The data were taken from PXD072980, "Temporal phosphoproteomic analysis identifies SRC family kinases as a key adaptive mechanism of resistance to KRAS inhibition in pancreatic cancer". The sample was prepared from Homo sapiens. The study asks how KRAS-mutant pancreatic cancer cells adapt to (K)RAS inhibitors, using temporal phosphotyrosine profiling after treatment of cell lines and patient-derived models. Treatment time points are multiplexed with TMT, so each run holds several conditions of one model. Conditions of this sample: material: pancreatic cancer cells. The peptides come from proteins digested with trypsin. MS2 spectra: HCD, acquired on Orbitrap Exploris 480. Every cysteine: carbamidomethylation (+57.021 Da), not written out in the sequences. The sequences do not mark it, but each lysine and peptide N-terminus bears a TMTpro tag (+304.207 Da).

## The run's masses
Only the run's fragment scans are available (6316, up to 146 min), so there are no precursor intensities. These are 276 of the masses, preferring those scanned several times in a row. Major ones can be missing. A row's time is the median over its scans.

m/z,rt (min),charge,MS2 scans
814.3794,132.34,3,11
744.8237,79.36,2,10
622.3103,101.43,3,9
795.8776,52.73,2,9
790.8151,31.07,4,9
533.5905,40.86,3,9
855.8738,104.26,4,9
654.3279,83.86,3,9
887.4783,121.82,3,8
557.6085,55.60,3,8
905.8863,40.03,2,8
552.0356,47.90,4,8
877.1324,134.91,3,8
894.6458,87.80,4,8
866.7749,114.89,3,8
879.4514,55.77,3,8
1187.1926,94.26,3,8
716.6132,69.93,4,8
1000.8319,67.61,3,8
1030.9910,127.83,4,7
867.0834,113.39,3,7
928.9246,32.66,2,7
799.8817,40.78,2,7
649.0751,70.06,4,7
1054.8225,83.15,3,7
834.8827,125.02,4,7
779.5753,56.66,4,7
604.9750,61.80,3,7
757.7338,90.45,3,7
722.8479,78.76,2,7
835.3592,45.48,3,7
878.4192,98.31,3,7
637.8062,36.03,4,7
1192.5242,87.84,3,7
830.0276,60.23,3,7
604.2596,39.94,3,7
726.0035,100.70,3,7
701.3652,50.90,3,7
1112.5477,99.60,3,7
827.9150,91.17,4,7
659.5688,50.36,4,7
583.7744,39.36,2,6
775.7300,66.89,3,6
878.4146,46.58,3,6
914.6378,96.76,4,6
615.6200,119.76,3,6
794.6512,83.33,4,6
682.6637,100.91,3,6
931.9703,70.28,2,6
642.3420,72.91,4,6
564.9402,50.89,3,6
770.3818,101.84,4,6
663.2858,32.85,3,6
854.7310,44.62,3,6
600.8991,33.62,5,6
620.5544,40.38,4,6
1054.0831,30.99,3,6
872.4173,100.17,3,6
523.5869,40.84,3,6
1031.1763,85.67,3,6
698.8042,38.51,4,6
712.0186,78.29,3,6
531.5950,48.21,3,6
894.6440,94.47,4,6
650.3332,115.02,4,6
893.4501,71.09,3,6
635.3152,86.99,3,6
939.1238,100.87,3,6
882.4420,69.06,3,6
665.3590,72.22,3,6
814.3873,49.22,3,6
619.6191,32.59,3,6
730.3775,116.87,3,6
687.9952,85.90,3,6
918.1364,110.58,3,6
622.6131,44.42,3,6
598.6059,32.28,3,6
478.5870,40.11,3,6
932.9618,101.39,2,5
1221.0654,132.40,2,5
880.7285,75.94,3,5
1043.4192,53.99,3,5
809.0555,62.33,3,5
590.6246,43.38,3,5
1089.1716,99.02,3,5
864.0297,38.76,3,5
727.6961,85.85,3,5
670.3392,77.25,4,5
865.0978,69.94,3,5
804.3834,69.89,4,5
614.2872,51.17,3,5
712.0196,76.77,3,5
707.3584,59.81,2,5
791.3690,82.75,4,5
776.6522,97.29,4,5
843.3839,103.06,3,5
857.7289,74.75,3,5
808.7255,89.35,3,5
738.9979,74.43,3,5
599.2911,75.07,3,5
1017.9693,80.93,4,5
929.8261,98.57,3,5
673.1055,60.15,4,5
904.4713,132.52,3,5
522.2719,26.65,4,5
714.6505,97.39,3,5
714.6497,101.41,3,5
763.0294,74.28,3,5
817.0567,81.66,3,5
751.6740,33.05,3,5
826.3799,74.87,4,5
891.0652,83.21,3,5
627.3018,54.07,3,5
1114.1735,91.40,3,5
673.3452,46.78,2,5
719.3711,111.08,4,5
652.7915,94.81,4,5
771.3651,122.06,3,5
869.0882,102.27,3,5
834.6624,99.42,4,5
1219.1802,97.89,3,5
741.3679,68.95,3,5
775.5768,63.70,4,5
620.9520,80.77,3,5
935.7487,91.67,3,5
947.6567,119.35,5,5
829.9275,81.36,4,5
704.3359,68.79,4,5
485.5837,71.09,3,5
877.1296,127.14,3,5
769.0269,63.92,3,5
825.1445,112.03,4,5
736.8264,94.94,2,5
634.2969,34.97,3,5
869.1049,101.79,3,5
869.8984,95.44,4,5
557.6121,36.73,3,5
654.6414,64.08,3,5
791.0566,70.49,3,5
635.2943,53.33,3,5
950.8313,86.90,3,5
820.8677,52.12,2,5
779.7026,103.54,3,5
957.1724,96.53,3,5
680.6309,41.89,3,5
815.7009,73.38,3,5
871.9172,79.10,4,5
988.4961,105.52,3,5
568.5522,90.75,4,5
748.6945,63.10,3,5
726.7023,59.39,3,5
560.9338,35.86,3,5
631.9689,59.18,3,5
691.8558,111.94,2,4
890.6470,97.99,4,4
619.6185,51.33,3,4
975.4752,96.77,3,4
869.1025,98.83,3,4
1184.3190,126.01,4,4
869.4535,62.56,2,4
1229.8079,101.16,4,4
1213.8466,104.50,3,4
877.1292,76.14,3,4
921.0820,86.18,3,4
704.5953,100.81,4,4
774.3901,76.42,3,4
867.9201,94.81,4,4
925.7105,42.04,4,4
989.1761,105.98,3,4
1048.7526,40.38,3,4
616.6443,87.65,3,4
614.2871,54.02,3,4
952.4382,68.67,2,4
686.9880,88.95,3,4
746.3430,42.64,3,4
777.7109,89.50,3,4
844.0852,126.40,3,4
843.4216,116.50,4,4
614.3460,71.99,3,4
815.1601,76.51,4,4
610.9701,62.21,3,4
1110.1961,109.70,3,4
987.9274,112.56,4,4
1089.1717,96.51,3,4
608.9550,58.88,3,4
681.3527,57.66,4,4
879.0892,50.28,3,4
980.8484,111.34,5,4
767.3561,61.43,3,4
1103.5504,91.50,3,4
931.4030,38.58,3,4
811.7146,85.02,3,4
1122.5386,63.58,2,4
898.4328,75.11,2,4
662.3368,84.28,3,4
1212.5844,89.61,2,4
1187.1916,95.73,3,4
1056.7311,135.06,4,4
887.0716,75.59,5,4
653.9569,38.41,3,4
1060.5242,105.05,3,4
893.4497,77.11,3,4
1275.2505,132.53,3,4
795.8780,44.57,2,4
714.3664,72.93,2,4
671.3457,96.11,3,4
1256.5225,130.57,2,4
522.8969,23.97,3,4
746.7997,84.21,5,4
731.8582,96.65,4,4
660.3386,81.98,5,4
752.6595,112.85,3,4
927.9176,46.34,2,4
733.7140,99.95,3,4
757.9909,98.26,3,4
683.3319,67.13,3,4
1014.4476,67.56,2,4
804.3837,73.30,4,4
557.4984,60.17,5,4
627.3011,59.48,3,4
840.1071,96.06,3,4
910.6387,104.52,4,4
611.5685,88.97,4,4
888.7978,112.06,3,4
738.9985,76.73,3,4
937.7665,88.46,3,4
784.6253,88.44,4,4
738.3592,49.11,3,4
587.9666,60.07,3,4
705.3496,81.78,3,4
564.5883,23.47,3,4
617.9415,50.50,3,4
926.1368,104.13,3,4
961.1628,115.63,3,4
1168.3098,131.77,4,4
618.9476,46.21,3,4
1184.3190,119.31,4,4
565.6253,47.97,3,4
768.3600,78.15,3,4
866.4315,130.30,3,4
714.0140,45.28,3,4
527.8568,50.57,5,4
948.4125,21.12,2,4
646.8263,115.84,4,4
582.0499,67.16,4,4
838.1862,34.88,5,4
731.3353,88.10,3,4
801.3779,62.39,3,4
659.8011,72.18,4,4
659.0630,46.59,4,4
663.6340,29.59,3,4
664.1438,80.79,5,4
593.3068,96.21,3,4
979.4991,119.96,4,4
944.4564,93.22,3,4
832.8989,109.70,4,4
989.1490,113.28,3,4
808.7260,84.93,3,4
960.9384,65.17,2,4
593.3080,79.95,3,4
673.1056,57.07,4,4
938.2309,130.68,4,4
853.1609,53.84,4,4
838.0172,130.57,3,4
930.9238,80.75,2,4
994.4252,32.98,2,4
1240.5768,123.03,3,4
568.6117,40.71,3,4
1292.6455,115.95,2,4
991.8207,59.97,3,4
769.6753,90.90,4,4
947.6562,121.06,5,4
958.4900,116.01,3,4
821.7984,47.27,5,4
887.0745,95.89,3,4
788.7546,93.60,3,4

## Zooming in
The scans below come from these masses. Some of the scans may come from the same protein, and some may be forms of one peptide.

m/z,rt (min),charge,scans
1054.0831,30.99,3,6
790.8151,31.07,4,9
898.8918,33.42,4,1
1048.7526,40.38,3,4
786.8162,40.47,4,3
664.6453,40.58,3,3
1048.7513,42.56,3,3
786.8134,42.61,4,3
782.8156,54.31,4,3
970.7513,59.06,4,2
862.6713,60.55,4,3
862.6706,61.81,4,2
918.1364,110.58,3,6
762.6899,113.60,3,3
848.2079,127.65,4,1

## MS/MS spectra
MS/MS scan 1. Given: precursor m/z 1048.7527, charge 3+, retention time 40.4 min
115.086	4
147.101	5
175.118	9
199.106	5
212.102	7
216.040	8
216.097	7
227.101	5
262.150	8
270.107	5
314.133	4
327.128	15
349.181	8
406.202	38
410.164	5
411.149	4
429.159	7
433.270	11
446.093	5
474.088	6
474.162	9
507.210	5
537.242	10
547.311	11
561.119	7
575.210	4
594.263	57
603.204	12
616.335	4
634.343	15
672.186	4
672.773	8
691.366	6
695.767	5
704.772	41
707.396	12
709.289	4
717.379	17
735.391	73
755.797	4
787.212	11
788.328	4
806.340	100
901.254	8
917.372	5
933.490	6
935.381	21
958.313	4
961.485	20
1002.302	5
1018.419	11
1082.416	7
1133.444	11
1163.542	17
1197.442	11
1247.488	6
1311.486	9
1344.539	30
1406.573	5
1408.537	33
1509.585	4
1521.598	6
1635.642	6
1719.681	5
Interpreted peaks:
175.118,y1
199.106,TP internal
212.102,PN internal
216.040,imm(Y(ph))
216.097,NT internal
227.101,PE internal
262.150,y2
270.107,PDG internal
314.133,PES internal
327.128,PND internal
349.181,y3
406.202,y4
429.159,PESD internal
433.270,b1
446.093,SDY(+79.97) internal
474.088,DY(+79.97)D internal
474.162,PNDM(+15.99) internal
537.242,y5
547.311,b2
561.119,SDY(+79.97)D internal
594.263,y6
603.204,PNDM(+15.99)E internal
616.335,b3-H2O
634.343,b3
672.186,PESDY(+79.97) internal
672.773,y13-CH4SO²⁺
695.767,y13-H2O²⁺
704.772,y13²⁺
707.396,a4
709.289,y7
717.379,b4-H2O
735.391,b4
787.212,PESDY(+79.97)D internal
788.328,y8-H2O
806.340,y8
917.372,y9-H2O
933.490,a6
935.381,y9
961.485,b6
1018.419,y10-CH4SO
1082.416,y10
1133.444,y11-CH4SO
1163.542,b8
1197.442,y11
1247.488,y12-CH4SO
1311.486,y12
1344.539,y13-CH4SO
1406.573,b9
1408.537,y13
1509.585,y14
1521.598,b10
1635.642,b11
Shortlist:
1. QNSTPESDY(+79.97)DNTPNDM(+15.99)EPDGMGSSR [99%]
Source protein: ARF GTPase-activating protein GIT2 (GIT2, Q14161)

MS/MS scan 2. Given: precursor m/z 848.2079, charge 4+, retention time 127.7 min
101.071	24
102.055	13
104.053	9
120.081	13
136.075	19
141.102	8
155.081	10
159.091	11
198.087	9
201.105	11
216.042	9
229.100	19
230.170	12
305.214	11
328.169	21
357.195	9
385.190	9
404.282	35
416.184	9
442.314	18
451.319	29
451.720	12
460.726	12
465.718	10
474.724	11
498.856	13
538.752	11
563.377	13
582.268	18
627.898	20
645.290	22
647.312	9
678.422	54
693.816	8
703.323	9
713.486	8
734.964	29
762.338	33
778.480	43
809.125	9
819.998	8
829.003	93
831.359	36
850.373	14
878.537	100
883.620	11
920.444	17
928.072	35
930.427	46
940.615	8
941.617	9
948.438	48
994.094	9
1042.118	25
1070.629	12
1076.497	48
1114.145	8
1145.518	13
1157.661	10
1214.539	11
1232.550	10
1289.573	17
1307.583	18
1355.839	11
Interpreted peaks:
101.071,imm(Q)
102.055,imm(E)
104.053,imm(M)
136.075,imm(Y)
155.081,GP internal
201.105,PM-CO internal
216.042,imm(Y(ph))
229.100,PM internal
305.214,tag ion
328.169,PMV internal
385.190,GPMV internal
404.282,b1
442.314,y2²⁺
451.319,y1
498.856,y3²⁺
563.377,y4²⁺
627.898,y5²⁺
647.312,b2
678.422,y6²⁺
734.964,y7²⁺
762.338,b3
778.480,y8²⁺
819.998,y9-H2O²⁺
829.003,y9²⁺
831.359,b4-H2O
878.537,y10²⁺
883.620,y2
920.444,a5
928.072,y11²⁺
930.427,b5-H2O
948.438,b5
1042.118,y13²⁺
1070.629,y14²⁺
1076.497,b6
1114.145,y15²⁺
1145.518,b7-H2O
1157.661,y16²⁺
1232.550,b8-H2O
1289.573,b9-H2O
1307.583,b9
1355.839,y6
Shortlist:
1. VY(+79.97)DSVQSSGPMVVTSLTEELKK [99%]
Source protein: Suppressor of cytokine signaling 6 (SOCS6, O14544)

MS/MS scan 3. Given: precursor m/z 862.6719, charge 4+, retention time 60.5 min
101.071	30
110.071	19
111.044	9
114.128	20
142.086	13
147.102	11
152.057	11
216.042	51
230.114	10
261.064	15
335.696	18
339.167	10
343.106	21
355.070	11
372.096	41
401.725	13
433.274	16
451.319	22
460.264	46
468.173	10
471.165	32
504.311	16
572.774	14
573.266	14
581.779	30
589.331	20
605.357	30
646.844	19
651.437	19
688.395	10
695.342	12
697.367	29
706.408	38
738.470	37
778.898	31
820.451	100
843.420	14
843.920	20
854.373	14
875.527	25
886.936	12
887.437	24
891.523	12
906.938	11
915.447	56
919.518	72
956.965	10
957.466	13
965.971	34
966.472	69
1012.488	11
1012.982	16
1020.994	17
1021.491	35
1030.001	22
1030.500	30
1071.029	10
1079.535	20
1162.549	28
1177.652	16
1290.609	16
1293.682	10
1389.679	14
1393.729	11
Interpreted peaks:
101.071,imm(Q)
110.071,imm(H)
216.042,imm(Y(ph))
230.114,QT internal
343.106,VY(+79.97) internal
372.096,Y(+79.97)Q internal
433.274,b1
451.319,y1
471.165,VY(+79.97)Q internal
504.311,b2
589.331,y8²⁺
605.357,b3
646.844,y9²⁺
651.437,y3
688.395,b4-H2O
697.367,y10²⁺
706.408,b4
738.470,y4
778.898,y11²⁺
820.451,b5
843.420,y12²⁺
843.920,y12²⁺ 13C
875.527,y5
886.936,y13²⁺
887.437,y13²⁺ 13C
891.523,a6
906.938,y14-NH3²⁺
915.447,y14²⁺
919.518,b6
956.965,y15-H2O²⁺
957.466,y15-NH3²⁺
965.971,y15²⁺
966.472,y15²⁺ 13C
1020.994,y16-H2O²⁺
1021.491,y16-NH3²⁺
1030.001,y16²⁺
1030.500,y16²⁺ 13C
1071.029,y17-NH3²⁺
1079.535,y17²⁺
1162.549,b7
1177.652,y8
1290.609,b8
1389.679,b9
1393.729,y10
Shortlist:
1. QATTNVY(+79.97)QVQTGSEYTDTSNHSSLK [99%]
Source protein: ARF GTPase-activating protein GIT2 (GIT2, Q14161)

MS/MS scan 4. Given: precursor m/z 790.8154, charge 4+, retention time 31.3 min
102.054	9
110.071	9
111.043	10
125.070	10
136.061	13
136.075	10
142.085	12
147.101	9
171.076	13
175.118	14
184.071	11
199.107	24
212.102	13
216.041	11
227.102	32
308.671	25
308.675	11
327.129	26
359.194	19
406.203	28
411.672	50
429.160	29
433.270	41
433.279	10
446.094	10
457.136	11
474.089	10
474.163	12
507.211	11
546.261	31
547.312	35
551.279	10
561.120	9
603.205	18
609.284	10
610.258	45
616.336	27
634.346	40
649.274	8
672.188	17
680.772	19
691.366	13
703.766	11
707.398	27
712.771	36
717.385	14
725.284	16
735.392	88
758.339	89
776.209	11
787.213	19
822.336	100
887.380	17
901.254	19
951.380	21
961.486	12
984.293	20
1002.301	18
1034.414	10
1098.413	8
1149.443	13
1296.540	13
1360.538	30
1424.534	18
Against scan 1, this peptide measures about 16.00 Da heavier. Recurring here: that scan's b1, b2, b3, b4, b6, y1 and y4. Shifted by that mass: that scan's y6 to 610.258, y7 to 725.284, y8 to 822.336, y9 to 951.380, y10 to 1098.413.
Interpreted peaks:
102.054,imm(E)
136.075,imm(Y)
175.118,y1
199.107,TP internal
212.102,PN internal
216.041,imm(Y(ph))
227.102,PE internal
327.129,PND internal
406.203,y4
411.672,y8²⁺
429.160,PESD internal
433.270,b1
446.094,SDY(+79.97) internal
474.089,DY(+79.97)D internal
474.163,PNDM(+15.99) internal
546.261,y6-CH4SO
547.312,b2
561.120,SDY(+79.97)D internal
603.205,PNDM(+15.99)E internal
610.258,y6
616.336,b3-H2O
634.346,b3
672.188,PESDY(+79.97) internal
680.772,y13-CH4SO²⁺
703.766,y13-H2O²⁺
707.398,a4
712.771,y13²⁺
717.385,b4-H2O
725.284,y7
735.392,b4
758.339,y8-CH4SO
787.213,PESDY(+79.97)D internal
822.336,y8
887.380,y9-CH4SO
951.380,y9
961.486,b6
1034.414,y10-CH4SO
1098.413,y10
1149.443,y11-CH4SO
1360.538,y13-CH4SO
1424.534,y13
Shortlist:
1. QNSTPESDY(+79.97)DNTPNDM(+15.99)EPDGM(+15.99)GSSR [65%]
2. QNSTPESDYDNT(+79.97)PNDM(+15.99)EPDGM(+15.99)GSSR [20%]
3. QNSTPES(+79.97)DYDNTPNDM(+15.99)EPDGM(+15.99)GSSR [10%]
The doubt is over which residue is modified.
Source protein: ARF GTPase-activating protein GIT2 (GIT2, Q14161)

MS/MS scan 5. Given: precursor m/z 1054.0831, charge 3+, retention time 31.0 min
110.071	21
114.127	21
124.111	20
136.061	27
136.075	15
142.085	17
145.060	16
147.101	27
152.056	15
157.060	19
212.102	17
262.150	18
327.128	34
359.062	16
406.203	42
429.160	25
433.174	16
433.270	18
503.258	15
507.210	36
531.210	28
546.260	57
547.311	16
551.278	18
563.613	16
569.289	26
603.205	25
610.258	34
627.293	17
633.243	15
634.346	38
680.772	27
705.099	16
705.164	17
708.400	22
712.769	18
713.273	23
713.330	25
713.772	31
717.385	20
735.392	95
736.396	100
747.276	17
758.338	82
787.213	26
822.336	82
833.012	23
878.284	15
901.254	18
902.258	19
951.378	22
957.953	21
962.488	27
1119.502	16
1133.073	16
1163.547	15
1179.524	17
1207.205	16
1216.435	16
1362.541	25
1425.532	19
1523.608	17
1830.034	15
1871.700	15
Against scan 1, the neutral mass is about 15.99 Da heavier. Recurring here: that scan's b1, b2, b3, b4, b8, y2 and y4. Shifted by that mass, divided by the ion's charge: that scan's y6 to 610.258, y8 to 822.336, y9 to 951.378, y13²⁺ to 712.769.
Interpreted peaks:
136.075,imm(Y)
262.150,y2
327.128,PND internal
406.203,y4
429.160,PESD internal
433.270,b1
546.260,y6-CH4SO
547.311,b2
603.205,PNDM(+15.99)E internal
610.258,y6
634.346,b3
680.772,y13-CH4SO²⁺
712.769,y13²⁺
713.273,y13²⁺ 13C
713.772,y13²⁺ 13C2
717.385,b4-H2O
735.392,b4
758.338,y8-CH4SO
787.213,PESDY(+79.97)D internal
822.336,y8
951.378,y9
1163.547,b8
Shortlist:
1. QNSTPESDY(+79.97)DNTPNDM(+15.99)EPDGM(+15.99)GSSR [85%]
Source protein: ARF GTPase-activating protein GIT2 (GIT2, Q14161)

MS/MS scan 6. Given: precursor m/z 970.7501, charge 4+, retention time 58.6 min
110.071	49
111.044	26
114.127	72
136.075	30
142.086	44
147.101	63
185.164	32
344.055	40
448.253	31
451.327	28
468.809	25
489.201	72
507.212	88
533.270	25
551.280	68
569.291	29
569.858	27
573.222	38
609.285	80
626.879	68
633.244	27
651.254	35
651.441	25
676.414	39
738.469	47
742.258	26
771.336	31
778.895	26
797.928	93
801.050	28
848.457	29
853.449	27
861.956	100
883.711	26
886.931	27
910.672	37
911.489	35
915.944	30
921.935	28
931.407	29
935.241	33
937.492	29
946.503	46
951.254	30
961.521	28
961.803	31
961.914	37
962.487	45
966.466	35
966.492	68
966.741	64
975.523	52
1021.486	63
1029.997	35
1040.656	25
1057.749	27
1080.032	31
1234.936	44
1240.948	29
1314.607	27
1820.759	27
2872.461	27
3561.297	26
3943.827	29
Against scan 3, this peptide measures about 432.31 Da heavier. The peaks in common include scan 3's y1, y3, y4, y11²⁺, y13²⁺ and y16²⁺.
Interpreted peaks:
110.071,imm(H)
136.075,imm(Y)
451.327,y1
468.809,b3²⁺
569.858,b5²⁺
626.879,b6²⁺
651.441,y3
676.414,b7²⁺
738.469,y4
778.895,y11²⁺
797.928,b8²⁺
853.449,b9-NH3²⁺
861.956,b9²⁺
886.931,y13²⁺
911.489,b10²⁺
966.492,precursor-NH3⁴⁺
966.741,precursor-NH3⁴⁺ 13C
975.523,b11²⁺
1021.486,y16-NH3²⁺
1029.997,y16²⁺
1314.607,y20²⁺
Shortlist:
1. KQATTNVY(+79.97)QVQTGSEYTDTSNHSSLK [90%]
Source protein: ARF GTPase-activating protein GIT2 (GIT2, Q14161)

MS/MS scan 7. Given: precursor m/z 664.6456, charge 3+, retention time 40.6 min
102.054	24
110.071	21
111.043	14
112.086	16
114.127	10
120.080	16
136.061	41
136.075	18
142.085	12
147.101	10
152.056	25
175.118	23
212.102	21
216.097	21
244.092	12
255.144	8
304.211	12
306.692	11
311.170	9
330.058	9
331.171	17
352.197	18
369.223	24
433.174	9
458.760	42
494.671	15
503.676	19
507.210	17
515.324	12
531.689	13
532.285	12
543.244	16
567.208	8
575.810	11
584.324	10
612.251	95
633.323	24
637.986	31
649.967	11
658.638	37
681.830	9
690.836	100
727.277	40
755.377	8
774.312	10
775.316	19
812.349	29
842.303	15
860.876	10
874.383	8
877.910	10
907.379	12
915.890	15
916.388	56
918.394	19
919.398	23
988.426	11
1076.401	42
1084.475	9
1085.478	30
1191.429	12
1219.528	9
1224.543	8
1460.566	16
Interpreted peaks:
112.086,imm(R-NH3)
120.080,imm(F)
136.075,imm(Y)
175.118,y1
255.144,y2-NH3
306.692,b3-NH3²⁺
352.197,y3-NH3
369.223,y3
458.760,b6²⁺
515.324,b2-NH3
575.810,b8²⁺
612.251,y4
633.323,b9²⁺
658.638,precursor-H2O³⁺
681.830,b10-H2O²⁺
690.836,b10²⁺
727.277,y5
812.349,b11²⁺
842.303,y6
860.876,b12²⁺
1076.401,y8
1191.429,y9
1460.566,y12
Shortlist:
1. ARPATDSFDDY(+79.97)PPR [99%]
Source protein: Eukaryotic translation initiation factor 4B (EIF4B, P23588)

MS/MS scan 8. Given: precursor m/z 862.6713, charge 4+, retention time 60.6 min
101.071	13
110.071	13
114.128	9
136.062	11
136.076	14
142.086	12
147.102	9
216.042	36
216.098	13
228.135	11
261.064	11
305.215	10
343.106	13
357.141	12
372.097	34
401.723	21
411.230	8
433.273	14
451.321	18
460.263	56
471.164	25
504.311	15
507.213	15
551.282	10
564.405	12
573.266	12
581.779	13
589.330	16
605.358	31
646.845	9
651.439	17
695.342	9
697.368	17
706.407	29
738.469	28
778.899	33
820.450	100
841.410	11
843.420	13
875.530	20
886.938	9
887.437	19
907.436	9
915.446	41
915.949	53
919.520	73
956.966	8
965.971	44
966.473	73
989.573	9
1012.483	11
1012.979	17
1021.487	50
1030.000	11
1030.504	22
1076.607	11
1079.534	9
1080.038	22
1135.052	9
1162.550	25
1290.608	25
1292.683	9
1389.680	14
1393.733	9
Same precursor as scan 3 and at about the same time. Recurring here: that scan's y10²⁺, y11²⁺, y12²⁺, y13²⁺, y14²⁺, y15²⁺, y16²⁺ and y17²⁺.
Interpreted peaks:
101.071,imm(Q)
110.071,imm(H)
136.076,imm(Y)
216.042,imm(Y(ph))
216.098,TN internal
228.135,QV internal
305.215,tag ion
343.106,VY(+79.97) internal
372.097,Y(+79.97)Q internal
433.273,b1
451.321,y1
471.164,VY(+79.97)Q internal
504.311,b2
564.405,y2
589.330,y8²⁺
605.358,b3
646.845,y9²⁺
651.439,y3
697.368,y10²⁺
706.407,b4
738.469,y4
778.899,y11²⁺
820.450,b5
843.420,y12²⁺
875.530,y5
886.938,y13²⁺
887.437,y13²⁺ 13C
915.446,y14²⁺
915.949,y14²⁺ 13C
919.520,b6
956.966,y15-H2O²⁺
965.971,y15²⁺
966.473,y15²⁺ 13C
989.573,y6
1021.487,y16-NH3²⁺
1030.000,y16²⁺
1030.504,y16²⁺ 13C
1076.607,y7
1079.534,y17²⁺
1080.038,y17²⁺ 13C
1135.052,y18-NH3²⁺
1162.550,b7
1290.608,b8
1292.683,y9
1389.680,b9
1393.733,y10
Shortlist:
1. QATTNVY(+79.97)QVQTGSEYTDTSNHSSLK [99%]
Source protein: ARF GTPase-activating protein GIT2 (GIT2, Q14161)

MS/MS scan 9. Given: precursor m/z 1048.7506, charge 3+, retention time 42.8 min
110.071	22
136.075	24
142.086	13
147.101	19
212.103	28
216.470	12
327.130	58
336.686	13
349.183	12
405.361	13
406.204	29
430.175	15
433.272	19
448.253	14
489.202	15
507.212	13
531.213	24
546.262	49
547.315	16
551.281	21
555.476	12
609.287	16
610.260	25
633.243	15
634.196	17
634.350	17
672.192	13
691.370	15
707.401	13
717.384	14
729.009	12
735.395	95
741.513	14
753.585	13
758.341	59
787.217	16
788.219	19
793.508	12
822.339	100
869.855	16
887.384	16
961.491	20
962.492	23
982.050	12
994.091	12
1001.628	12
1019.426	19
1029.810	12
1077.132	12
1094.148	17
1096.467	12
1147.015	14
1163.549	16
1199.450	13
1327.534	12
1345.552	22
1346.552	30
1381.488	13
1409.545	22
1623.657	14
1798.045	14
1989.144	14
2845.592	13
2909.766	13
The same precursor as scan 1, but 2 min later. A modification may sit on another residue here, which would move the fragments between the two sites. Recurring here: that scan's b1, b2, b3, b4, b6, b8, y3 and y4.
Interpreted peaks:
136.075,imm(Y)
327.130,PND internal
349.183,y3
406.204,y4
433.272,b1
546.262,y6-CH4SO
547.315,b2
610.260,y6
634.350,b3
672.192,PESDY(+79.97) internal
707.401,a4
717.384,b4-H2O
735.395,b4
758.341,y8-CH4SO
787.217,PESDY(+79.97)D internal
822.339,y8
887.384,y9-CH4SO
961.491,b6
962.492,b6 13C
1163.549,b8
Shortlist:
1. QNSTPESDY(+79.97)DNTPNDMEPDGM(+15.99)GSSR [85%]
Source protein: ARF GTPase-activating protein GIT2 (GIT2, Q14161)

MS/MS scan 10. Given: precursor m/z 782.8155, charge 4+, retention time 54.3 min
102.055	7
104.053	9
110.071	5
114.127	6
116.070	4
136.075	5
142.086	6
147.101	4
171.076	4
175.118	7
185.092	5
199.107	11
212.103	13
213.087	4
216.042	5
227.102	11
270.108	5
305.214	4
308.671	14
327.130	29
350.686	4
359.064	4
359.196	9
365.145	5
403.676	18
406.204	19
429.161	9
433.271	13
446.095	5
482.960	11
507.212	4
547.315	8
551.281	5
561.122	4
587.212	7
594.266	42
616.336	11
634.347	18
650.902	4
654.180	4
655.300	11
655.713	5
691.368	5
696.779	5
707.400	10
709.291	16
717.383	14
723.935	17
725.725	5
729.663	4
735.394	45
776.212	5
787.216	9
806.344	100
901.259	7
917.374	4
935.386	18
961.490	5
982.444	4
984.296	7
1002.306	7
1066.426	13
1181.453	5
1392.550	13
Compared with scan 9, the neutral mass is about 16.00 Da lighter. Recurring here: that scan's b1, b2, b3, b4, b6 and y4. Shifted by that mass: that scan's y6 to 594.266, y8 to 806.344.
Interpreted peaks:
102.055,imm(E)
104.053,imm(M)
136.075,imm(Y)
175.118,y1
185.092,PD-CO internal
199.107,TP internal
212.103,PN internal
213.087,PD internal
216.042,imm(Y(ph))
227.102,PE internal
270.108,PDG internal
305.214,tag ion
327.130,PND internal
359.064,DY(+79.97) internal
403.676,y8²⁺
406.204,y4
429.161,PESD internal
433.271,b1
446.095,SDY(+79.97) internal
547.315,b2
561.122,SDY(+79.97)D internal
587.212,PNDME internal
594.266,y6
616.336,b3-H2O
634.347,b3
696.779,y13²⁺
707.400,a4
709.291,y7
717.383,b4-H2O
735.394,b4
787.216,PESDY(+79.97)D internal
806.344,y8
917.374,y9-H2O
935.386,y9
961.490,b6
1066.426,y10
1181.453,y11
1392.550,y13
Shortlist:
1. QNSTPESDY(+79.97)DNTPNDMEPDGMGSSR [75%]
2. QNSTPESDYDNT(+79.97)PNDMEPDGMGSSR [15%]
3. QNSTPES(+79.97)DYDNTPNDMEPDGMGSSR [5%]
The doubt is over which residue is modified.
Source protein: ARF GTPase-activating protein GIT2 (GIT2, Q14161)

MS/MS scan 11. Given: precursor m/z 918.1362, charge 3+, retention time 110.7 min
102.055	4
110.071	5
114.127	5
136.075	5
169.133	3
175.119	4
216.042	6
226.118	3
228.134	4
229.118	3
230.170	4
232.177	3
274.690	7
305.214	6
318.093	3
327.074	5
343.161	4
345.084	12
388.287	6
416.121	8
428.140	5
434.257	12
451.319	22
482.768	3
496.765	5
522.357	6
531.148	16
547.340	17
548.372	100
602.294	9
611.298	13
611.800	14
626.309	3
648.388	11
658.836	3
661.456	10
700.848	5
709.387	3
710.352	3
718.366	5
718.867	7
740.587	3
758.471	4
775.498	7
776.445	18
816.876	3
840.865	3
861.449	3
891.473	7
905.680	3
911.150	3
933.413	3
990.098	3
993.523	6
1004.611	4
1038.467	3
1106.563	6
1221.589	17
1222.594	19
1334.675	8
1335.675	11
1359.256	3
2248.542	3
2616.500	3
Interpreted peaks:
102.055,imm(E)
136.075,imm(Y)
216.042,imm(Y(ph))
228.134,LN internal
229.118,DI internal
274.690,y2²⁺
305.214,tag ion
327.074,TY(+79.97)-H2O internal
343.161,NDI internal
345.084,TY(+79.97) internal
416.121,TY(+79.97)A internal
434.257,b1
451.319,y1
531.148,TY(+79.97)AD internal
547.340,b2
548.372,y2
648.388,b3
661.456,y3
758.471,y4-NH3
775.498,y4
776.445,b4
891.473,b5
1106.563,b7
1221.589,b8
1222.594,b8 13C
1334.675,b9
1335.675,b9 13C
Shortlist:
1. EITQDTNDITY(+79.97)ADLNLPK [98%]
Source protein: Tyrosine-protein phosphatase non-receptor type substrate 1 (SIRPA, P78324)

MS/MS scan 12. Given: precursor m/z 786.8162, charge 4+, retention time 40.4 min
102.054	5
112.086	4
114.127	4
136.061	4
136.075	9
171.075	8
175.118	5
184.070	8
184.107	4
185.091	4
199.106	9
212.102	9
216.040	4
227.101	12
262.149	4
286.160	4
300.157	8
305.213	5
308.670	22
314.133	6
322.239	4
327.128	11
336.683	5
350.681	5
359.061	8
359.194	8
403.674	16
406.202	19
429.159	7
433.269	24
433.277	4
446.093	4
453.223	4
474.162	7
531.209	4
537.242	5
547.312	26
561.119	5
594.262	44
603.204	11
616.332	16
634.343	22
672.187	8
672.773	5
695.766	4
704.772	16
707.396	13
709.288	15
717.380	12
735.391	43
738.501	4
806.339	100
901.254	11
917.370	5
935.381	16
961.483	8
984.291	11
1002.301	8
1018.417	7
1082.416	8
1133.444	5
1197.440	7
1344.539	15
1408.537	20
Same neutral mass as scan 1, at another charge and at about the same time. Shared peaks include that scan's y6, y7, y8, y9, y10, y11, y13 and y13²⁺.
Interpreted peaks:
102.054,imm(E)
112.086,imm(R-NH3)
136.075,imm(Y)
175.118,y1
184.107,PN-CO internal
199.106,TP internal
212.102,PN internal
216.040,imm(Y(ph))
227.101,PE internal
262.149,y2
305.213,tag ion
314.133,PES internal
327.128,PND internal
359.061,DY(+79.97) internal
403.674,y8²⁺
406.202,y4
429.159,PESD internal
433.269,b1
446.093,SDY(+79.97) internal
474.162,PNDM(+15.99) internal
537.242,y5
547.312,b2
561.119,SDY(+79.97)D internal
594.262,y6
603.204,PNDM(+15.99)E internal
616.332,b3-H2O
634.343,b3
672.187,PESDY(+79.97) internal
672.773,y13-CH4SO²⁺
695.766,y13-H2O²⁺
704.772,y13²⁺
707.396,a4
709.288,y7
717.380,b4-H2O
735.391,b4
806.339,y8
917.370,y9-H2O
935.381,y9
961.483,b6
1018.417,y10-CH4SO
1082.416,y10
1133.444,y11-CH4SO
1197.440,y11
1344.539,y13-CH4SO
1408.537,y13
Shortlist:
1. QNSTPESDY(+79.97)DNTPNDM(+15.99)EPDGMGSSR [75%]
2. QNSTPESDYDNT(+79.97)PNDM(+15.99)EPDGMGSSR [15%]
3. QNSTPES(+79.97)DYDNTPNDM(+15.99)EPDGMGSSR [5%]
The doubt is over which residue is modified.
Source protein: ARF GTPase-activating protein GIT2 (GIT2, Q14161)

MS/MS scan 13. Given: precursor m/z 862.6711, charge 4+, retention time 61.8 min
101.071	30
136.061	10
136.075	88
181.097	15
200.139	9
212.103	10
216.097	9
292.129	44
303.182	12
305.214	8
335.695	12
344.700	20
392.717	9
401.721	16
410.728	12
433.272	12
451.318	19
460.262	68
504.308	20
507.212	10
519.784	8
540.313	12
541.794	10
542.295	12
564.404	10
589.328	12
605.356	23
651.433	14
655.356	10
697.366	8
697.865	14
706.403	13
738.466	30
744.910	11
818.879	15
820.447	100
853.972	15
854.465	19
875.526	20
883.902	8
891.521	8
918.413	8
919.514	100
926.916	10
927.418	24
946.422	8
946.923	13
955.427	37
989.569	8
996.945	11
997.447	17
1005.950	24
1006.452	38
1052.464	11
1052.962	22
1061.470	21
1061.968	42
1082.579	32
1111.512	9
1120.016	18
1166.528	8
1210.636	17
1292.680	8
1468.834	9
The same precursor as scan 8. A modification may sit on another residue here, which would move the fragments between the two sites. Shared peaks include scan 8's y2, y3, y4, y5, y6, y8²⁺, y9 and y10²⁺.
Interpreted peaks:
101.071,imm(Q)
136.075,imm(Y)
216.097,TN internal
292.129,YQ internal
305.214,tag ion
433.272,b1
451.318,y1
504.308,b2
564.404,y2
589.328,y8²⁺
605.356,b3
651.433,y3
697.366,y10²⁺
697.865,y10²⁺ 13C
706.403,b4
738.466,y4
818.879,y11²⁺
820.447,b5
875.526,y5
891.521,a6
919.514,b6
926.916,y13²⁺
946.422,y14-H2O²⁺
946.923,y14-H2O²⁺ 13C
955.427,y14²⁺
989.569,y6
996.945,y15-H2O²⁺
997.447,y15-H2O²⁺ 13C
1005.950,y15²⁺
1006.452,y15²⁺ 13C
1061.470,y16-NH3²⁺
1061.968,y16-NH3²⁺ 13C
1082.579,b7
1210.636,b8
1292.680,y9
Shortlist:
1. QATTNVYQVQTGSEY(+79.97)TDTSNHSSLK [99%]
Source protein: ARF GTPase-activating protein GIT2 (GIT2, Q14161)

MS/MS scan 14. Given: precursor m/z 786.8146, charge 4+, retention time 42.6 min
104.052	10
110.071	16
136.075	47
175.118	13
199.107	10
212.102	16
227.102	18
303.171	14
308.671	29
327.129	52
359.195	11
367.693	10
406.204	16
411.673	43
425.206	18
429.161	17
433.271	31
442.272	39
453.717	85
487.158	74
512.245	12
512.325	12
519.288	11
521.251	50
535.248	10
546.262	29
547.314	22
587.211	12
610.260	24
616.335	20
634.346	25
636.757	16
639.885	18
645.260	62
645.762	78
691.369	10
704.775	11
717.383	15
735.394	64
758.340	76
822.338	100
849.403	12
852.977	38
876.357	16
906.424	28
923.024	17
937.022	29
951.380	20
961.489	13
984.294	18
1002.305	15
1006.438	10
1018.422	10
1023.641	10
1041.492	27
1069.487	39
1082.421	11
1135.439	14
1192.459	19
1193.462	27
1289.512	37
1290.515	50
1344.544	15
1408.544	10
The same neutral mass as scan 9, at another charge and at about the same time. Shared peaks include scan 9's b1, b2, b3, b4, b6, y4, y6 and y8.
Interpreted peaks:
104.052,imm(M)
136.075,imm(Y)
175.118,y1
327.129,PND internal
406.204,y4
411.673,y8²⁺
429.161,PESD internal
433.271,b1
546.262,y6-CH4SO
547.314,b2
587.211,PNDME internal
610.260,y6
616.335,b3-H2O
634.346,b3
704.775,y13²⁺
717.383,b4-H2O
735.394,b4
758.340,y8-CH4SO
822.338,y8
951.380,y9
961.489,b6
1018.422,y10-CH4SO
1082.421,y10
1344.544,y13-CH4SO
1408.544,y13
Shortlist:
1. QNSTPESDY(+79.97)DNTPNDMEPDGM(+15.99)GSSR [90%]
2. QNSTPESDYDNT(+79.97)PNDMEPDGM(+15.99)GSSR [5%]
The doubt is over which residue is modified.
Source protein: ARF GTPase-activating protein GIT2 (GIT2, Q14161)

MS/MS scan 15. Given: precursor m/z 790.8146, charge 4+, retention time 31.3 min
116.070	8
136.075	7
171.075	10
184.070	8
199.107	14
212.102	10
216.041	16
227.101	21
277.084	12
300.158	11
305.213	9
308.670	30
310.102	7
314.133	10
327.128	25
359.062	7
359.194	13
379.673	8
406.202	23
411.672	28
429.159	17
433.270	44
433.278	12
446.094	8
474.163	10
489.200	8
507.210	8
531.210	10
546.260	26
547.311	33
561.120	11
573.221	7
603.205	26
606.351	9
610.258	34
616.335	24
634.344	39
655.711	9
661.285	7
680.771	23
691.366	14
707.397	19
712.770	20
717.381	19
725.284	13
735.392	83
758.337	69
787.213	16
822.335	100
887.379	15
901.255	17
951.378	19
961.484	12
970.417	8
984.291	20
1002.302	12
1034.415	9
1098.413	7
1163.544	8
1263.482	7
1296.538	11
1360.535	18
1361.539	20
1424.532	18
The same neutral mass as scan 5, in a different charge state and at about the same time. Shared peaks include that scan's b3, b4, b8, y4, y6, y8, y9 and y13²⁺.
Interpreted peaks:
136.075,imm(Y)
199.107,TP internal
212.102,PN internal
216.041,imm(Y(ph))
227.101,PE internal
277.084,M(+15.99)E internal
305.213,tag ion
314.133,PES internal
327.128,PND internal
359.062,DY(+79.97) internal
379.673,y8-CH4SO²⁺
406.202,y4
411.672,y8²⁺
429.159,PESD internal
433.270,b1
446.094,SDY(+79.97) internal
474.163,PNDM(+15.99) internal
546.260,y6-CH4SO
547.311,b2
561.120,SDY(+79.97)D internal
603.205,PNDM(+15.99)E internal
606.351,a3
610.258,y6
616.335,b3-H2O
634.344,b3
661.285,y7-CH4SO
680.771,y13-CH4SO²⁺
707.397,a4
712.770,y13²⁺
717.381,b4-H2O
725.284,y7
735.392,b4
758.337,y8-CH4SO
787.213,PESDY(+79.97)D internal
822.335,y8
887.379,y9-CH4SO
951.378,y9
961.484,b6
1034.415,y10-CH4SO
1098.413,y10
1163.544,b8
1263.482,y12-CH4SO
1360.535,y13-CH4SO
1361.539,y13-CH4SO 13C
1424.532,y13
Shortlist:
1. QNSTPESDY(+79.97)DNTPNDM(+15.99)EPDGM(+15.99)GSSR [65%]
2. QNSTPESDYDNT(+79.97)PNDM(+15.99)EPDGM(+15.99)GSSR [30%]
The doubt is over which residue is modified.
Source protein: ARF GTPase-activating protein GIT2 (GIT2, Q14161)

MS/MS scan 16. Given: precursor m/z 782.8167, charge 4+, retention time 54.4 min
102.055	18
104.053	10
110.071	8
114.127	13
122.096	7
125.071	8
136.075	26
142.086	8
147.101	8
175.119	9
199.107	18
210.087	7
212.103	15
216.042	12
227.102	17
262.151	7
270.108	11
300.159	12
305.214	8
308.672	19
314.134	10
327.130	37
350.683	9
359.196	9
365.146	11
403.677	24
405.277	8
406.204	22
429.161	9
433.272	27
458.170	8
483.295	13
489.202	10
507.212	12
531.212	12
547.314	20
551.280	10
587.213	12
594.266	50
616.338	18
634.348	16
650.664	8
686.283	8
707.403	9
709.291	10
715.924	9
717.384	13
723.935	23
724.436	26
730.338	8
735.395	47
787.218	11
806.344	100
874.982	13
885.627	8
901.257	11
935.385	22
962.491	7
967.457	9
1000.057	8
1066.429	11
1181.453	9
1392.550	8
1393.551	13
Compared with scan 14, this peptide measures about 15.99 Da lighter. Recurring here: scan 14's b1, b2, b3, b4, y1 and y4. Moved by the same mass, divided by the ion's charge: scan 14's y6 to 594.266, y8 to 806.344, y8²⁺ to 403.677, y9 to 935.385, y10 to 1066.429.
Interpreted peaks:
102.055,imm(E)
104.053,imm(M)
136.075,imm(Y)
175.119,y1
199.107,TP internal
212.103,PN internal
216.042,imm(Y(ph))
227.102,PE internal
262.151,y2
270.108,PDG internal
305.214,tag ion
314.134,PES internal
327.130,PND internal
403.677,y8²⁺
405.277,a1
406.204,y4
429.161,PESD internal
433.272,b1
458.170,PNDM internal
547.314,b2
587.213,PNDME internal
594.266,y6
616.338,b3-H2O
634.348,b3
707.403,a4
709.291,y7
717.384,b4-H2O
735.395,b4
787.218,PESDY(+79.97)D internal
806.344,y8
935.385,y9
1066.429,y10
1181.453,y11
1392.550,y13
1393.551,y13 13C
Shortlist:
1. QNSTPESDY(+79.97)DNTPNDMEPDGMGSSR [75%]
2. QNSTPESDYDNT(+79.97)PNDMEPDGMGSSR [15%]
The doubt is over which residue is modified.
Source protein: ARF GTPase-activating protein GIT2 (GIT2, Q14161)

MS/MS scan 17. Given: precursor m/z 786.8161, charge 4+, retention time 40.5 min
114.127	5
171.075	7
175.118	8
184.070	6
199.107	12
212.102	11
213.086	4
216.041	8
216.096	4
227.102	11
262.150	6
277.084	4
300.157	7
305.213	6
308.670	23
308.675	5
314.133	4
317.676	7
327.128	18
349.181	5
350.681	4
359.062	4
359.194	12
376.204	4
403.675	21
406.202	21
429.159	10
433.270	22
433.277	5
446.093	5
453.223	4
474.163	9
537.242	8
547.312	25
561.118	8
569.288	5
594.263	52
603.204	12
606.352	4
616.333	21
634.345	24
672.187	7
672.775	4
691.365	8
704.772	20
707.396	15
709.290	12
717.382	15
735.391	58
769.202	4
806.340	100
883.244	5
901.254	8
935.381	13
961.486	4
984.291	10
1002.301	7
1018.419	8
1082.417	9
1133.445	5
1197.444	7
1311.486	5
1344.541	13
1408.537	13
The same neutral mass as scan 1, in a different charge state and at about the same time. Shared peaks include scan 1's y7, y8, y9, y10, y11, y12, y13 and y13²⁺.
Interpreted peaks:
175.118,y1
199.107,TP internal
212.102,PN internal
213.086,PD internal
216.041,imm(Y(ph))
216.096,NT internal
227.102,PE internal
262.150,y2
277.084,M(+15.99)E internal
305.213,tag ion
314.133,PES internal
327.128,PND internal
349.181,y3
359.062,DY(+79.97) internal
403.675,y8²⁺
406.202,y4
429.159,PESD internal
433.270,b1
446.093,SDY(+79.97) internal
474.163,PNDM(+15.99) internal
537.242,y5
547.312,b2
561.118,SDY(+79.97)D internal
594.263,y6
603.204,PNDM(+15.99)E internal
606.352,a3
616.333,b3-H2O
634.345,b3
672.187,PESDY(+79.97) internal
672.775,y13-CH4SO²⁺
704.772,y13²⁺
707.396,a4
709.290,y7
717.382,b4-H2O
735.391,b4
806.340,y8
935.381,y9
961.486,b6
1018.419,y10-CH4SO
1082.417,y10
1133.445,y11-CH4SO
1197.444,y11
1311.486,y12
1344.541,y13-CH4SO
1408.537,y13
Shortlist:
1. QNSTPESDY(+79.97)DNTPNDM(+15.99)EPDGMGSSR [70%]
2. QNSTPESDYDNT(+79.97)PNDM(+15.99)EPDGMGSSR [15%]
3. QNSTPES(+79.97)DYDNTPNDM(+15.99)EPDGMGSSR [10%]
The doubt is over which residue is modified.
Source protein: ARF GTPase-activating protein GIT2 (GIT2, Q14161)

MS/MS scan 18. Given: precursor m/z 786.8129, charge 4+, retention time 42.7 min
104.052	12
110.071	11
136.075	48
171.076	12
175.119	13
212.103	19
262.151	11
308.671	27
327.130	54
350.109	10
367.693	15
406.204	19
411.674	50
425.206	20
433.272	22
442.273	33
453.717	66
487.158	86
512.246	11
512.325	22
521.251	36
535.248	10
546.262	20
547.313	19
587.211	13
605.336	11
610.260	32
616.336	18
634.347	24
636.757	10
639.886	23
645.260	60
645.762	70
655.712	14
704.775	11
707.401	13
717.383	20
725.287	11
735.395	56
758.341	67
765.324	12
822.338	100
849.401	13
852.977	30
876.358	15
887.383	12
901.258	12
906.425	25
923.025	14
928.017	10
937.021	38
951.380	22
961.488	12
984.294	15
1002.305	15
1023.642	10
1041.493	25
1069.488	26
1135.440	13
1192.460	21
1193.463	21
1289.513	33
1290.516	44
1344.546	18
Same precursor as scan 14 and at about the same time. Shared peaks include that scan's b6, y1, y4, y6, y8, y8²⁺, y9 and y13²⁺.
Interpreted peaks:
104.052,imm(M)
136.075,imm(Y)
175.119,y1
262.151,y2
327.130,PND internal
406.204,y4
411.674,y8²⁺
433.272,b1
546.262,y6-CH4SO
547.313,b2
587.211,PNDME internal
610.260,y6
616.336,b3-H2O
634.347,b3
704.775,y13²⁺
707.401,a4
717.383,b4-H2O
725.287,y7
735.395,b4
758.341,y8-CH4SO
822.338,y8
887.383,y9-CH4SO
951.380,y9
961.488,b6
1344.546,y13-CH4SO
Shortlist:
1. QNSTPESDY(+79.97)DNTPNDMEPDGM(+15.99)GSSR [85%]
2. QNSTPESDYDNT(+79.97)PNDMEPDGM(+15.99)GSSR [5%]
The doubt is over which residue is modified.
Source protein: ARF GTPase-activating protein GIT2 (GIT2, Q14161)

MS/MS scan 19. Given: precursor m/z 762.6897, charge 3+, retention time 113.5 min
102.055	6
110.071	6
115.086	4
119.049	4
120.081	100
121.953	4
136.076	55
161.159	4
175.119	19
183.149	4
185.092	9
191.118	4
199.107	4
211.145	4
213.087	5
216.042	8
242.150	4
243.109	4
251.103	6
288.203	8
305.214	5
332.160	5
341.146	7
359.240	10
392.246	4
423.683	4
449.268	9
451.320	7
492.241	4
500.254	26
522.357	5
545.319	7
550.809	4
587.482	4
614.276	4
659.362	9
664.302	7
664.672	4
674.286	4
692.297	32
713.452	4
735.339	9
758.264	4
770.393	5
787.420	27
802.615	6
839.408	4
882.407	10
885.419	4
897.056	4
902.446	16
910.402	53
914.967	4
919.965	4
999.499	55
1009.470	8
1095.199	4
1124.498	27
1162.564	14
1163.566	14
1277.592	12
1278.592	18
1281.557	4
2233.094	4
Interpreted peaks:
120.081,imm(F)
136.076,imm(Y)
175.119,y1
185.092,PD-CO internal
213.087,PD internal
216.042,imm(Y(ph))
243.109,QN internal
288.203,y2
305.214,tag ion
341.146,PDQ internal
359.240,y3
392.246,b1
449.268,b2
500.254,y8²⁺
545.319,y4
659.362,y5
664.302,a3
674.286,b3-H2O
692.297,b3
770.393,y6-NH3
787.420,y6
882.407,a5
885.419,y7-NH3
902.446,y7
910.402,b5
999.499,y8
1009.470,b6
1124.498,b7
1162.564,y9
1163.566,y9 13C
1277.592,y10
1278.592,y10 13C
Shortlist:
1. SGY(+79.97)AFVDYPDQNWAIR [99%]
Source protein: Insulin-like growth factor 2 mRNA-binding protein 2 (IGF2BP2, Q9Y6M1)

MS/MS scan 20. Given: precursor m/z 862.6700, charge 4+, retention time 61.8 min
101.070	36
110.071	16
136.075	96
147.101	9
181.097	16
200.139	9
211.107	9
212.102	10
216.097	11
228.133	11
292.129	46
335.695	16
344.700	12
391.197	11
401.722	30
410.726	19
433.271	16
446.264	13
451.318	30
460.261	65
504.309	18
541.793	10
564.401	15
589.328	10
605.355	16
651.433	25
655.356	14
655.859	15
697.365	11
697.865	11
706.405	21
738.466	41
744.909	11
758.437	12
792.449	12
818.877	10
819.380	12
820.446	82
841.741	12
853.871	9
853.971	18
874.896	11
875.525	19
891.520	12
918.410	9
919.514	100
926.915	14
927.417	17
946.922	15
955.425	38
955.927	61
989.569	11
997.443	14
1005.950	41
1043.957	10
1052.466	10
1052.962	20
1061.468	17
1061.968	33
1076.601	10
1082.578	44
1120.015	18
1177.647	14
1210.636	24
The same precursor as scan 13 and at about the same time. The peaks in common include that scan's y5, y6, y8²⁺, y10²⁺, y11²⁺, y13²⁺, y14²⁺ and y15²⁺.
Interpreted peaks:
101.070,imm(Q)
110.071,imm(H)
136.075,imm(Y)
200.139,QV-CO internal
216.097,TN internal
228.133,QV internal
292.129,YQ internal
391.197,VYQ internal
433.271,b1
451.318,y1
504.309,b2
564.401,y2
589.328,y8²⁺
605.355,b3
651.433,y3
697.365,y10²⁺
697.865,y10²⁺ 13C
706.405,b4
738.466,y4
792.449,a5
818.877,y11²⁺
819.380,y11²⁺ 13C
820.446,b5
875.525,y5
891.520,a6
918.410,y13-NH3²⁺
919.514,b6
926.915,y13²⁺
927.417,y13²⁺ 13C
946.922,y14-NH3²⁺
955.425,y14²⁺
955.927,y14²⁺ 13C
989.569,y6
997.443,y15-NH3²⁺
1005.950,y15²⁺
1061.468,y16-NH3²⁺
1061.968,y16-NH3²⁺ 13C
1076.601,y7
1082.578,b7
1177.647,y8
1210.636,b8
Shortlist:
1. QATTNVYQVQTGSEY(+79.97)TDTSNHSSLK [99%]
Source protein: ARF GTPase-activating protein GIT2 (GIT2, Q14161)

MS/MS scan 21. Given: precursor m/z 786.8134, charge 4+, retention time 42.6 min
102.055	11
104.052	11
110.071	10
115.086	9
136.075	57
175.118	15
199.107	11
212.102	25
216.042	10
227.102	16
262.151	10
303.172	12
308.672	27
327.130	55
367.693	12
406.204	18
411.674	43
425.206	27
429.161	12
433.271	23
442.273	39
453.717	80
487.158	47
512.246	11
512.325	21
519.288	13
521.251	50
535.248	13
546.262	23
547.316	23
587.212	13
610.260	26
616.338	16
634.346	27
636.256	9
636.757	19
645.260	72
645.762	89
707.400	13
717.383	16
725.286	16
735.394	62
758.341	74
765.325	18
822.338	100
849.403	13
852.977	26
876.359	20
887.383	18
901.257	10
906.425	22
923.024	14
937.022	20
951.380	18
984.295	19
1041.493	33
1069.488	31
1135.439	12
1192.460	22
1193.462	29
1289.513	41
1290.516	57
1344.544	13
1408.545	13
The same precursor as scan 18 and at about the same time. Shared peaks include scan 18's y1, y2, y4, y6, y7, y8, y8²⁺ and y9.
Interpreted peaks:
102.055,imm(E)
104.052,imm(M)
136.075,imm(Y)
175.118,y1
216.042,imm(Y(ph))
262.151,y2
327.130,PND internal
406.204,y4
411.674,y8²⁺
429.161,PESD internal
433.271,b1
546.262,y6-CH4SO
547.316,b2
587.212,PNDME internal
610.260,y6
616.338,b3-H2O
634.346,b3
707.400,a4
717.383,b4-H2O
725.286,y7
735.394,b4
758.341,y8-CH4SO
822.338,y8
887.383,y9-CH4SO
951.380,y9
1344.544,y13-CH4SO
1408.545,y13
Shortlist:
1. QNSTPESDY(+79.97)DNTPNDMEPDGM(+15.99)GSSR [85%]
2. QNSTPESDYDNT(+79.97)PNDMEPDGM(+15.99)GSSR [10%]
The doubt is over which residue is modified.
Source protein: ARF GTPase-activating protein GIT2 (GIT2, Q14161)

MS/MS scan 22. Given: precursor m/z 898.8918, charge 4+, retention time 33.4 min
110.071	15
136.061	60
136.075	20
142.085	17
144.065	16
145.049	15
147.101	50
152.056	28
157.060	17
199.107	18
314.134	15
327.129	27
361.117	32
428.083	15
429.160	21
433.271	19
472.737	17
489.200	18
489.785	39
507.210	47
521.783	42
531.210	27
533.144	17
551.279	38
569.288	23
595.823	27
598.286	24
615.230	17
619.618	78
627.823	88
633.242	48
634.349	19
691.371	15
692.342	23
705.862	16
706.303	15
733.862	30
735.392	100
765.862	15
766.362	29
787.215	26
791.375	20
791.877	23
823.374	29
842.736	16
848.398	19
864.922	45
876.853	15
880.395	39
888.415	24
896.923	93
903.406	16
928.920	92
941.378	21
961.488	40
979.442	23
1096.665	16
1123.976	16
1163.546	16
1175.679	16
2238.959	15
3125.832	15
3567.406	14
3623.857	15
Against scan 5, the neutral mass is about 432.31 Da heavier. Recurring here: that scan's b1, b3, b4 and b8. Shifted by that mass, divided by the ion's charge: scan 5's y13²⁺ to 928.920 (y14²⁺ here).
Interpreted peaks:
136.075,imm(Y)
314.134,PES internal
327.129,PND internal
429.160,PESD internal
433.271,b1
489.785,y7-CH4SO²⁺
521.783,y7²⁺
595.823,y9-CH4SO²⁺
619.618,y14³⁺
627.823,y9²⁺
634.349,b3
692.342,y10²⁺
733.862,y11-CH4SO²⁺
735.392,b4
765.862,y11²⁺
787.215,PESDY(+79.97)D internal
791.375,y12-CH4SO²⁺
791.877,y12-CH4SO²⁺ 13C
823.374,y12²⁺
848.398,y13-CH4SO²⁺
880.395,y13²⁺
896.923,y14-CH4SO²⁺
928.920,y14²⁺
961.488,b6
979.442,y15²⁺
1163.546,b8
Shortlist:
1. QNSTPESDY(+79.97)DNTPNDM(+15.99)EPDGM(+15.99)GSSRK [98%]
Source protein: ARF GTPase-activating protein GIT2 (GIT2, Q14161)

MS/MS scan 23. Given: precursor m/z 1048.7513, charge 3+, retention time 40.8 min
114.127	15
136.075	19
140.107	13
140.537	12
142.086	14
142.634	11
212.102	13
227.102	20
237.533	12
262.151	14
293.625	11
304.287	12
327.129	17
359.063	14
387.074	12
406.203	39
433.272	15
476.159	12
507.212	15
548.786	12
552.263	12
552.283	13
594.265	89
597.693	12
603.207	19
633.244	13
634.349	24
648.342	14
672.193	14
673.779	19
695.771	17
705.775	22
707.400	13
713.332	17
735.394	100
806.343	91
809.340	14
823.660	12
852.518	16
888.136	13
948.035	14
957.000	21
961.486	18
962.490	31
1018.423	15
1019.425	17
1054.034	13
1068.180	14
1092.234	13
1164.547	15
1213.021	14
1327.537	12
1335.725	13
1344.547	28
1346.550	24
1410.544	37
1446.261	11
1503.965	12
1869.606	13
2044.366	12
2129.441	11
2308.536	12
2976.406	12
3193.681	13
Same precursor as scan 9, but 2 min earlier. A modification may sit on another residue here, which would move the fragments between the two sites. Recurring here: scan 9's b1, b3, b4, b6 and y4.
Interpreted peaks:
136.075,imm(Y)
262.151,y2
327.129,PND internal
406.203,y4
433.272,b1
594.265,y6
603.207,PNDM(+15.99)E internal
634.349,b3
672.193,PESDY(+79.97) internal
695.771,y13-H2O²⁺
707.400,a4
735.394,b4
806.343,y8
961.486,b6
1018.423,y10-CH4SO
1019.425,y10-CH4SO 13C
1344.547,y13-CH4SO
Shortlist:
1. QNSTPESDY(+79.97)DNTPNDM(+15.99)EPDGMGSSR [80%]
Source protein: ARF GTPase-activating protein GIT2 (GIT2, Q14161), if the peptide is right

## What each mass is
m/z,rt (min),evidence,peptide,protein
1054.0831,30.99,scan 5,QNSTPESDY(+79.97)DNTPNDM(+15.99)EPDGM(+15.99)GSSR,GIT2
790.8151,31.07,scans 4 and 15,QNSTPESDY(+79.97)DNTPNDM(+15.99)EPDGM(+15.99)GSSR (site uncertain),GIT2
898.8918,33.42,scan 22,QNSTPESDY(+79.97)DNTPNDM(+15.99)EPDGM(+15.99)GSSRK,GIT2
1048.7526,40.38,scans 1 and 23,QNSTPESDY(+79.97)DNTPNDM(+15.99)EPDGMGSSR,GIT2
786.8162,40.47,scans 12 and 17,QNSTPESDY(+79.97)DNTPNDM(+15.99)EPDGMGSSR (site uncertain),GIT2
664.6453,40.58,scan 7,ARPATDSFDDY(+79.97)PPR,EIF4B
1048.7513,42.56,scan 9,QNSTPESDY(+79.97)DNTPNDMEPDGM(+15.99)GSSR,GIT2
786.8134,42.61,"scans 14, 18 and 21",QNSTPESDY(+79.97)DNTPNDMEPDGM(+15.99)GSSR (site uncertain),GIT2
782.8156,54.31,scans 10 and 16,QNSTPESDY(+79.97)DNTPNDMEPDGMGSSR (site uncertain),GIT2
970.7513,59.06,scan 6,KQATTNVY(+79.97)QVQTGSEYTDTSNHSSLK,GIT2
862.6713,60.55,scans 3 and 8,QATTNVY(+79.97)QVQTGSEYTDTSNHSSLK,GIT2
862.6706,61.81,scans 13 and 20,QATTNVYQVQTGSEY(+79.97)TDTSNHSSLK,GIT2
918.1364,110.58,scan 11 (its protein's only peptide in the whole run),EITQDTNDITY(+79.97)ADLNLPK,SIRPA (rests on one peptide)
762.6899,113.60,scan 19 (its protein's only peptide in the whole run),SGY(+79.97)AFVDYPDQNWAIR,IGF2BP2 (rests on one peptide)
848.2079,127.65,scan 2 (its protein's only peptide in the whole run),VY(+79.97)DSVQSSGPMVVTSLTEELKK,SOCS6 (rests on one peptide)

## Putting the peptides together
- Scans 1, 3, 4, 5, 6, 8, 9, 10, 12, 13, 14, 15, 16, 17, 18, 20, 21 and 22: 4 peptides of ARF GTPase-activating protein GIT2 (GIT2, Q14161). These scans cover residues 477-502 and 584-609 of its 759 residues. Scan 23 may belong here too.